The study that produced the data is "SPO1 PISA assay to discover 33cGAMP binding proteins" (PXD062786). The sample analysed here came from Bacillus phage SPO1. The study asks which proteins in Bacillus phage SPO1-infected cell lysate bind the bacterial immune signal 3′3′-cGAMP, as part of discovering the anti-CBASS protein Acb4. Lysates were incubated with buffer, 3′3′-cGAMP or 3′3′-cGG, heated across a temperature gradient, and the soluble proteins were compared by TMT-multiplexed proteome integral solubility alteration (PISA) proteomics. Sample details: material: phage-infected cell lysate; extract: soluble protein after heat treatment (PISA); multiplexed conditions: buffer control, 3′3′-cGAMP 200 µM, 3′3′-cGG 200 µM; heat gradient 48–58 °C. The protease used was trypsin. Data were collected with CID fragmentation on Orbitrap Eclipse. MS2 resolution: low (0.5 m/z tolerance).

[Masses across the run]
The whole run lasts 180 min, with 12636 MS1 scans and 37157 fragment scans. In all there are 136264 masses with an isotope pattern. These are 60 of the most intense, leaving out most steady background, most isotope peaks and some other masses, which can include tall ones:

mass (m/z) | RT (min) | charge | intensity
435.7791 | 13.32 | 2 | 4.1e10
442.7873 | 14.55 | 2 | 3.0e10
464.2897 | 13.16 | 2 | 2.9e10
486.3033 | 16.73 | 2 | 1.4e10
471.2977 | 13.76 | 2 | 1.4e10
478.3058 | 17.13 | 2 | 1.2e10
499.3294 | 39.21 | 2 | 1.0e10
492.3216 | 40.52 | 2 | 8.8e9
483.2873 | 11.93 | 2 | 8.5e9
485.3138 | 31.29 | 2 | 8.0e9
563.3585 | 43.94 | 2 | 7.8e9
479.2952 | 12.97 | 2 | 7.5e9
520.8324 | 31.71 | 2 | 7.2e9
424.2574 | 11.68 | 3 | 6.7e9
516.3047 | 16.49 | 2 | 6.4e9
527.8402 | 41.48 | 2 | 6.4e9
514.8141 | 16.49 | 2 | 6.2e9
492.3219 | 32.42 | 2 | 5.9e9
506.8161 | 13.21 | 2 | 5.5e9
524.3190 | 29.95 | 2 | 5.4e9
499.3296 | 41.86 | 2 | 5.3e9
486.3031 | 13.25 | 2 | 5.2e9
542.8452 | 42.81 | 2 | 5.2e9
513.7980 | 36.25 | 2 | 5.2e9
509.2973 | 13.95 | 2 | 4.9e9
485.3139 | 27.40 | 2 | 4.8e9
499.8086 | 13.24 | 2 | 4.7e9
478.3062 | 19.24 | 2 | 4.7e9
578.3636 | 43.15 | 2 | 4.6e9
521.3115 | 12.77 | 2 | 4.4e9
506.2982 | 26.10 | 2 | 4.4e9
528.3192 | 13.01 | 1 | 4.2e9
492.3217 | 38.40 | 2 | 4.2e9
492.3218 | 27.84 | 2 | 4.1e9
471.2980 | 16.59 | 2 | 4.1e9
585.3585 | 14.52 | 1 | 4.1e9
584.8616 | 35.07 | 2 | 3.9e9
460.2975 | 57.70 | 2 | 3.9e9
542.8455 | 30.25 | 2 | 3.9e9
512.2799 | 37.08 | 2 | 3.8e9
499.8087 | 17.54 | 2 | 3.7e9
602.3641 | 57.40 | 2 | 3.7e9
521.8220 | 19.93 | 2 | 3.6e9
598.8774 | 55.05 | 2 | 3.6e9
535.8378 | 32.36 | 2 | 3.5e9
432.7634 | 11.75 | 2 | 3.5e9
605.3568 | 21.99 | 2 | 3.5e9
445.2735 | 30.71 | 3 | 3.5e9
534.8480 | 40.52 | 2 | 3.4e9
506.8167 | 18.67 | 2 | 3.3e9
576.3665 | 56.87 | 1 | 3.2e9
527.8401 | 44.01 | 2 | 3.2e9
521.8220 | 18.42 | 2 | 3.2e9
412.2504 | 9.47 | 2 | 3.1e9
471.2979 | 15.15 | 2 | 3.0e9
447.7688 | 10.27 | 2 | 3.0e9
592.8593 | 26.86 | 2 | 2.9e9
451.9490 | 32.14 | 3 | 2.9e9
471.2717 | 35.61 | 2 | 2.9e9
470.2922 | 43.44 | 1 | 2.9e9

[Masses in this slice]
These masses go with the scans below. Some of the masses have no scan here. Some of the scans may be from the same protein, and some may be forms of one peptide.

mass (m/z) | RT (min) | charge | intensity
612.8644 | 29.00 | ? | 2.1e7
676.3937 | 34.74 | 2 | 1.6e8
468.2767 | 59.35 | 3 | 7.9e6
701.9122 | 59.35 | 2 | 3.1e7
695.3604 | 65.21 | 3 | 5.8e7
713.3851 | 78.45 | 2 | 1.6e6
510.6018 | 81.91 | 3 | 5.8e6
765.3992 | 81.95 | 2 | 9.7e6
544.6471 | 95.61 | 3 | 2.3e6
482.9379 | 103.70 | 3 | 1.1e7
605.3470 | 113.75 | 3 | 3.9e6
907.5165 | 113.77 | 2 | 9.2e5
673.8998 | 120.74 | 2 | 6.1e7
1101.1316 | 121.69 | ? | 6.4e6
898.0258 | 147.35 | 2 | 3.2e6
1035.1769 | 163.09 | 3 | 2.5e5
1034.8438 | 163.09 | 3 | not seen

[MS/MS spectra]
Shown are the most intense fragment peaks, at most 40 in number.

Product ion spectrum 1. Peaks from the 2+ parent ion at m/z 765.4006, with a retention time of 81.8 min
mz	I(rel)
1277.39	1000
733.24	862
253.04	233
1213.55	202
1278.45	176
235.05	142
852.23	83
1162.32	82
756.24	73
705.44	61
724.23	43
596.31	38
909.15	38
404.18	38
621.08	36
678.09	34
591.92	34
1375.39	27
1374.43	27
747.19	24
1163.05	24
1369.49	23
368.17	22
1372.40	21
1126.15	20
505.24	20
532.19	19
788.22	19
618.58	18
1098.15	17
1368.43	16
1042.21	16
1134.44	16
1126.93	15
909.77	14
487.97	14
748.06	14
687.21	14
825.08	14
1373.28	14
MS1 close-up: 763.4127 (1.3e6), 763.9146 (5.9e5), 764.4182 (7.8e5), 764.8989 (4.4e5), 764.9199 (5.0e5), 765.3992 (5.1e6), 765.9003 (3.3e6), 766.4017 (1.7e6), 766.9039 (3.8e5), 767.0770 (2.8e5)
Fragment annotation: {"1277.39": "b(10)", "253.04": "y(2)", "1278.45": "b(10) M+1", "235.05": "y(2)-H2O", "852.23": "b(5)", "1162.32": "b(9)", "756.24": "precursor-H2O 2+", "705.44": "b(4)", "909.15": "b(6)", "404.18": "b(1)", "621.08": "y(6)", "678.09": "y(7)", "591.92": "b(3)", "1375.39": "b(11) M+1", "1374.43": "b(11)", "368.17": "y(3)", "1126.15": "y(11)", "687.21": "b(4)-H2O"}
Assignment: (+304.21)-VTSLM(+15.99)GPGVDPH (99%)

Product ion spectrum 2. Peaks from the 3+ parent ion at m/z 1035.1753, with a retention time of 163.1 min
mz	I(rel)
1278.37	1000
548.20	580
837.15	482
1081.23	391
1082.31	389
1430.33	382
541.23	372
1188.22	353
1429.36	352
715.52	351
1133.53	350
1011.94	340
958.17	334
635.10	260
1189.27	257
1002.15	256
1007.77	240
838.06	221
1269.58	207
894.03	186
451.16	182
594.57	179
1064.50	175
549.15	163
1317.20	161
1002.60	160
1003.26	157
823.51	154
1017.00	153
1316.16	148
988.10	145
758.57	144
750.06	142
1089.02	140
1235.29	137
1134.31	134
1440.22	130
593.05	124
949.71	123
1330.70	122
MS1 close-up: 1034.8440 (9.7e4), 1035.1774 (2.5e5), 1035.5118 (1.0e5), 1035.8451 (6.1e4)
Fragment annotation: {"1278.37": "b(19) 2+", "548.20": "y(2)", "837.15": "y(5)", "1081.23": "y(7)", "1430.33": "b(9) M+1", "541.23": "y(7) 2+", "1188.22": "b(7)", "1429.36": "b(9)", "1133.53": "b(16) 2+", "1011.94": "b(14) 2+", "958.17": "y(14) 2+", "635.10": "y(3)", "1189.27": "b(7) M+1", "1002.15": "b(14)-H2O 2+", "1007.77": "y(15) 2+", "838.06": "y(5) M+1", "894.03": "y(13) 2+", "451.16": "y(1)", "594.57": "b(7) 2+", "549.15": "y(2) M+1", "1316.16": "b(8)", "988.10": "b(5)", "758.57": "b(10) 2+", "750.06": "y(4)", "1089.02": "b(6)"}
Assignment: (+304.21)-DYYQNTVQLSFDDQPFSDSPK(+304.21) isolated at M+1 (85%)

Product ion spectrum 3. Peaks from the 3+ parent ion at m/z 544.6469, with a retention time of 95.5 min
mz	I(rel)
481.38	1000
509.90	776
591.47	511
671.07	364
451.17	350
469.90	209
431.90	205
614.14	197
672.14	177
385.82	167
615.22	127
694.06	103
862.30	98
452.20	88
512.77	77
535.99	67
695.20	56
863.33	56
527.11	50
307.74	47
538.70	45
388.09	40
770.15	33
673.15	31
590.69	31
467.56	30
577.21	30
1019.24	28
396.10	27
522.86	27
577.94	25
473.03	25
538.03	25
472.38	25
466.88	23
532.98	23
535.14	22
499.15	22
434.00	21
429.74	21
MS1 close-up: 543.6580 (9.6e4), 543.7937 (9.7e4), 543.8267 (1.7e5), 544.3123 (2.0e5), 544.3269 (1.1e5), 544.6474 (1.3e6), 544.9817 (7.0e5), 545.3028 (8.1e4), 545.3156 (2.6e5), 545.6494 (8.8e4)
Fragment annotation: {"481.38": "b(6) 2+", "509.90": "b(7) 2+", "591.47": "b(8) 2+", "671.07": "y(3)", "451.17": "y(1)", "469.90": "y(6) 2+", "431.90": "b(5) 2+", "614.14": "y(2)", "672.14": "y(3) M+1", "385.82": "y(4) 2+", "694.06": "b(3)", "862.30": "b(5)", "452.20": "y(1) M+1", "695.20": "b(3) M+1", "863.33": "b(5) M+1", "770.15": "y(4)", "396.10": "b(4) 2+", "434.00": "b(1)"}
Assignment: (+304.21)-EPYPAVGYK(+304.21) (99%)

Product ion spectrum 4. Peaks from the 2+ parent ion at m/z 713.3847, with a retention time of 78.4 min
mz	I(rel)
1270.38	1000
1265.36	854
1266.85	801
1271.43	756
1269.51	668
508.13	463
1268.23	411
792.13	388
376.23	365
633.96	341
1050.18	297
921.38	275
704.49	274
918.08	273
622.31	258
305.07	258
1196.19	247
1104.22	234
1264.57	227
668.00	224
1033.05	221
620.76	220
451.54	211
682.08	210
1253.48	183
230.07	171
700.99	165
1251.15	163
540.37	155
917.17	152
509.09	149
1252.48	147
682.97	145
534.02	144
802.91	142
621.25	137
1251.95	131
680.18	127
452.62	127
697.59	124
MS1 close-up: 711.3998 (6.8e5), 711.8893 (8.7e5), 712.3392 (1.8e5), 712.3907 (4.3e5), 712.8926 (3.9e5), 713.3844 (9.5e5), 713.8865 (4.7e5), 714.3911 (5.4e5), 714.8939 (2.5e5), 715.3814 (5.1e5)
Fragment annotation: {"792.13": "y(8)", "376.23": "b(1)", "633.96": "b(3)", "1050.18": "y(10)", "921.38": "y(9)", "1104.22": "b(9)", "1033.05": "b(8) or y(10)-NH3"}
Assignment: (+304.21)-AEEAGSAIAFR (65%)

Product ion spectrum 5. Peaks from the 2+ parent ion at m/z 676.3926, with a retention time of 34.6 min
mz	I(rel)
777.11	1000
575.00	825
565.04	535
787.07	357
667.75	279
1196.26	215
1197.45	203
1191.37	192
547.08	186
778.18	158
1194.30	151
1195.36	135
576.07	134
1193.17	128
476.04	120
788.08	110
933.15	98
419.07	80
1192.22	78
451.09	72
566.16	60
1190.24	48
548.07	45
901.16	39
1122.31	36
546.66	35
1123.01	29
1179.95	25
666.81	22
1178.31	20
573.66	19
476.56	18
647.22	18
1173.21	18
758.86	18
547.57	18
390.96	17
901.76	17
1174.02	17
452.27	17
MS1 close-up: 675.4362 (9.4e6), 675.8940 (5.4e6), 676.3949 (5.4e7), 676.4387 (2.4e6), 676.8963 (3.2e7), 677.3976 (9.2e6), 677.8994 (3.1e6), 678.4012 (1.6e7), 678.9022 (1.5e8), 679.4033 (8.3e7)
Fragment annotation: {"777.11": "y(4)", "575.00": "b(3)", "565.04": "y(2)", "787.07": "b(5)", "547.08": "a(3) or y(2)-H2O", "778.18": "y(4) M+1", "576.07": "b(3) M+1", "476.04": "b(2)", "788.08": "b(5) M+1", "933.15": "y(6)", "419.07": "b(1)", "451.09": "y(1)", "566.16": "y(2) M+1", "901.16": "b(6)", "390.96": "a(1)", "452.27": "y(1) M+1"}
Assignment: (+304.21)-NGVPDNK(+304.21) (60%)

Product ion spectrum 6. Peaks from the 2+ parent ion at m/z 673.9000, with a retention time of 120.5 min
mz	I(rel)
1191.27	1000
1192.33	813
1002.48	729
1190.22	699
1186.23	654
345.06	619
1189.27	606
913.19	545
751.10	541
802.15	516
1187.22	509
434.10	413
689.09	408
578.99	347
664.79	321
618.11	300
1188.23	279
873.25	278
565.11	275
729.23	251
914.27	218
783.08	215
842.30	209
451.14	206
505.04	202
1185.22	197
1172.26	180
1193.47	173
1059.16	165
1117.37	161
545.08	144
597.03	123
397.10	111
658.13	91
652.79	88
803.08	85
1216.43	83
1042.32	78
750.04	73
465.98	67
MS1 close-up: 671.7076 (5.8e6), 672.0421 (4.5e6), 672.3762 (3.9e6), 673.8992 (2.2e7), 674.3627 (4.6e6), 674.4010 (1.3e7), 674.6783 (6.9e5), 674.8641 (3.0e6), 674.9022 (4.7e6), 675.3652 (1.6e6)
Fragment annotation: {"1002.48": "b(7)", "345.06": "y(3)", "913.19": "y(9)", "802.15": "b(5)", "434.10": "b(1)", "689.09": "b(4)", "664.79": "precursor-H2O 2+", "618.11": "b(3)", "873.25": "b(6)", "729.23": "y(7)", "914.27": "y(9) M+1", "842.30": "y(8)", "505.04": "b(2)", "1172.26": "b(9)", "1059.16": "b(8)", "545.08": "y(5)", "658.13": "y(6)", "803.08": "b(5) M+1", "1042.32": "b(8)-NH3"}
Assignment: (+304.21)-EALAIAEGIR (99%)

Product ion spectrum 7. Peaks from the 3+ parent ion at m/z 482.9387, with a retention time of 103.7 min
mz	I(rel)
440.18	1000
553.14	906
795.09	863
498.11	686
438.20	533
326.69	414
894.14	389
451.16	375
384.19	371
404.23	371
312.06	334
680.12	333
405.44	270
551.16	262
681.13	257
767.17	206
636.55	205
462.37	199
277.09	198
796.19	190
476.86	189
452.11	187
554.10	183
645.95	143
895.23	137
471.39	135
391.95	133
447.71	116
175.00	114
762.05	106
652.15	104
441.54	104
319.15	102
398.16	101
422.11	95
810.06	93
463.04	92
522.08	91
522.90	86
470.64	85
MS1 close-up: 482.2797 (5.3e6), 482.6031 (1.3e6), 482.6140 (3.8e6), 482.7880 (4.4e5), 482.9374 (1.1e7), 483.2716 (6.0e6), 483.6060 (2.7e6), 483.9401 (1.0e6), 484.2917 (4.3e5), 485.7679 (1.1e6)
Fragment annotation: {"440.18": "y(3)", "553.14": "y(4)", "795.09": "b(4)", "326.69": "y(5) 2+", "894.14": "b(5)", "384.19": "y(6) 2+", "404.23": "b(1)", "312.06": "y(2)", "680.12": "b(3)", "551.16": "b(2)", "767.17": "y(6)", "636.55": "b(8) 2+", "277.09": "y(4) 2+", "796.19": "b(4) M+1", "476.86": "precursor-H2O 3+", "554.10": "y(4) M+1", "895.23": "b(5) M+1", "447.71": "b(5) 2+", "175.00": "y(1)", "652.15": "y(5) or a(3)", "398.16": "b(4) 2+", "422.11": "y(3)-H2O", "522.08": "y(8) 2+"}
Assignment: (+304.21)-VFEDVIQHR (99%)

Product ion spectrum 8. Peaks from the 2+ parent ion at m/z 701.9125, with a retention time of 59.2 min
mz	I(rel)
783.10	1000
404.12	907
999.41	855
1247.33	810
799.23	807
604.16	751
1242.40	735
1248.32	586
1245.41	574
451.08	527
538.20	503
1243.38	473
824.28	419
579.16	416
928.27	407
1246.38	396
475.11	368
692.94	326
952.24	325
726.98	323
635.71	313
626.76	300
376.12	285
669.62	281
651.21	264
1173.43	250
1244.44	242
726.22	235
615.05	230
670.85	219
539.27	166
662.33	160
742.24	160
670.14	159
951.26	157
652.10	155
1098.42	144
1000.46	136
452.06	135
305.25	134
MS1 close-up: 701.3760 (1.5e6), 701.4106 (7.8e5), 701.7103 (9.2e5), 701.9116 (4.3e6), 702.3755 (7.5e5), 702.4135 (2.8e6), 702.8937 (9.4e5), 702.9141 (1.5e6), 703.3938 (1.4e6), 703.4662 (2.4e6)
Fragment annotation: {"404.12": "b(1)", "999.41": "y(7)", "799.23": "y(5)", "604.16": "b(3)", "451.08": "y(1)", "824.28": "b(5)", "579.16": "y(3)", "928.27": "y(6)", "475.11": "b(2)", "692.94": "precursor-H2O 2+", "952.24": "b(7)", "376.12": "a(1)", "742.24": "y(4)", "1000.46": "y(7) M+1", "452.06": "y(1) M+1"}
Assignment: (+304.21)-VAEGYGAK(+304.21) (99%)

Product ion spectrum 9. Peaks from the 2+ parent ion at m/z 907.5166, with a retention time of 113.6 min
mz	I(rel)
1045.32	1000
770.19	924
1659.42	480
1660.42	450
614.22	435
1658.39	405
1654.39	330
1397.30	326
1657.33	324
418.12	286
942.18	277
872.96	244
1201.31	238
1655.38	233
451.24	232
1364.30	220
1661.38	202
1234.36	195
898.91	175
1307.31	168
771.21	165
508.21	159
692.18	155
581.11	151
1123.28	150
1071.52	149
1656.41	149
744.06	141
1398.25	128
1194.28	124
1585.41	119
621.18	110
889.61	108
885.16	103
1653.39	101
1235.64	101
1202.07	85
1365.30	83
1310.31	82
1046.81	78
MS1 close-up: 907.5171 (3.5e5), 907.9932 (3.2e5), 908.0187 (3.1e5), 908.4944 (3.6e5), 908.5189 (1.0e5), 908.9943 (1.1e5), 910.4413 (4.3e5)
Fragment annotation: {"451.24": "y(1)", "508.21": "y(2)", "692.18": "y(4)", "621.18": "y(3)", "1235.64": "y(9)-NH3"}
Assignment: (+304.21)-AEGFEQGVALGK(+304.21) (90%)

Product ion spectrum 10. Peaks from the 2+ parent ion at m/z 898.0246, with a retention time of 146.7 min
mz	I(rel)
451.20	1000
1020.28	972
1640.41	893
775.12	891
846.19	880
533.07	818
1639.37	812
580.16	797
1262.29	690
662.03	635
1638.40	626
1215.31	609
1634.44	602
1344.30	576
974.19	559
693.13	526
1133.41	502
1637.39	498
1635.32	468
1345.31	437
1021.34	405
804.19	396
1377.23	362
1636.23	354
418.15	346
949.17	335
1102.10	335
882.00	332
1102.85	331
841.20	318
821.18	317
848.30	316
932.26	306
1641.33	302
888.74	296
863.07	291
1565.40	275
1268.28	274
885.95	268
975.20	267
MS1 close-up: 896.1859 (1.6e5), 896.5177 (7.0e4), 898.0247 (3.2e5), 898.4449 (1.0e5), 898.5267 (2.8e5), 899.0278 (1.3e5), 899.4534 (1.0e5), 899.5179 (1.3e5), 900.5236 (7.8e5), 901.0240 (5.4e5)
Fragment annotation: {"451.20": "y(1)", "1020.28": "y(6)", "775.12": "b(4)", "846.19": "b(5)", "533.07": "b(2)", "580.16": "y(2)", "1262.29": "y(8)", "662.03": "b(3)", "1215.31": "b(8)", "1344.30": "b(9)", "974.19": "b(6)", "693.13": "y(3)", "1133.41": "y(7)", "1345.31": "b(9) M+1", "1021.34": "y(6) M+1", "418.15": "b(1)", "949.17": "y(5)", "821.18": "y(4)", "888.74": "precursor-H2O 2+", "975.20": "b(6) M+1"}
Assignment: (+304.21)-LDEIAQQIEK(+304.21) (99%)

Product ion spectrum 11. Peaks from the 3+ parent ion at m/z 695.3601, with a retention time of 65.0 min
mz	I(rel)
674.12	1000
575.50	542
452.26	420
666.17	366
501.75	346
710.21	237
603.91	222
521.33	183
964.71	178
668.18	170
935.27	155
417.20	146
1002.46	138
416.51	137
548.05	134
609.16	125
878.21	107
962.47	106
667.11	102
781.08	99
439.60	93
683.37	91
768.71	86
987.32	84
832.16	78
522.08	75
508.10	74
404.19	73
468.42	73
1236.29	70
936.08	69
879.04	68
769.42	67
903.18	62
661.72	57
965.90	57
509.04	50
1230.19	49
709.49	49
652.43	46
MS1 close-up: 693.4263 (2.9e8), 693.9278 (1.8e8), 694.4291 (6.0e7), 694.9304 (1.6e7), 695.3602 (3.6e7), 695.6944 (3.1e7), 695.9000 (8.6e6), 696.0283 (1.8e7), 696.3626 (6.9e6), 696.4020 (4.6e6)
Fragment annotation: {"575.50": "b(8) 2+", "452.26": "b(6) 2+", "666.17": "y(4)", "501.75": "b(7) 2+", "710.21": "b(11) 2+", "603.91": "b(9) 2+", "935.27": "y(7)", "1002.46": "b(7)", "416.51": "b(5) 2+", "548.05": "b(3)", "609.16": "y(3)", "878.21": "y(6)", "667.11": "y(4) M+1", "781.08": "y(5)", "439.60": "y(6) 2+", "768.71": "y(12) 2+", "832.16": "b(5)", "508.10": "y(2)", "936.08": "y(7) M+1", "879.04": "y(6) M+1", "903.18": "b(6)"}
Assignment: (+304.21)-GGEFHAVM(+15.99)GPN(+0.98)GTGK(+304.21) (98%)

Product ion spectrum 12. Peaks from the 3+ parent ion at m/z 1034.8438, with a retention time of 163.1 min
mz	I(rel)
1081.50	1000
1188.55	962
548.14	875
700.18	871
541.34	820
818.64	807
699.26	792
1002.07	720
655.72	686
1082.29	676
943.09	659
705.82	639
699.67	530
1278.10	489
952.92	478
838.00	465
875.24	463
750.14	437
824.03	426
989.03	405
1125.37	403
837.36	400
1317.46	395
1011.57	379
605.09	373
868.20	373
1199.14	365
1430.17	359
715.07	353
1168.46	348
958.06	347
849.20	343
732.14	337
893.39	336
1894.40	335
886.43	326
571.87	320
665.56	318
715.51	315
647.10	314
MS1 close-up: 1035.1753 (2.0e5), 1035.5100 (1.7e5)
Fragment annotation: {"1081.50": "y(7)", "1188.55": "b(7)", "548.14": "y(2)", "541.34": "y(7) 2+", "1278.10": "b(19) 2+", "837.36": "y(5)", "1011.57": "b(14) 2+", "958.06": "y(14) 2+"}
Assignment: (+304.21)-DYYQNTVQLSFDDQPFSDSPK(+304.21) (90%)

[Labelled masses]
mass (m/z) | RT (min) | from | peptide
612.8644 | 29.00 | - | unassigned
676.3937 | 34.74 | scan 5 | (+304.21)-NGVPDNK(+304.21) (uncertain)
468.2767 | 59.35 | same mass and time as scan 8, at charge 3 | (+304.21)-VAEGYGAK(+304.21)
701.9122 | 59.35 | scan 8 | (+304.21)-VAEGYGAK(+304.21)
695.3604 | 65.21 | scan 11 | (+304.21)-GGEFHAVM(+15.99)GPN(+0.98)GTGK(+304.21)
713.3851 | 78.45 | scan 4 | (+304.21)-AEEAGSAIAFR (uncertain)
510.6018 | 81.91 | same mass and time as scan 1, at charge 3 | (+304.21)-VTSLM(+15.99)GPGVDPH
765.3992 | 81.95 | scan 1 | (+304.21)-VTSLM(+15.99)GPGVDPH
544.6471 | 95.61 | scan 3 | (+304.21)-EPYPAVGYK(+304.21)
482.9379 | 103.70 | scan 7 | (+304.21)-VFEDVIQHR
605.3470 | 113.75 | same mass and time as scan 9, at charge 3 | (+304.21)-AEGFEQGVALGK(+304.21)
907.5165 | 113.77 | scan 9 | (+304.21)-AEGFEQGVALGK(+304.21)
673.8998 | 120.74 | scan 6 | (+304.21)-EALAIAEGIR
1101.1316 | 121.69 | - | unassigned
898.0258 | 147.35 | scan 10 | (+304.21)-LDEIAQQIEK(+304.21)
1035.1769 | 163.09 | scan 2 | (+304.21)-DYYQNTVQLSFDDQPFSDSPK(+304.21) isolated at M+1
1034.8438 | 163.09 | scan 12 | (+304.21)-DYYQNTVQLSFDDQPFSDSPK(+304.21)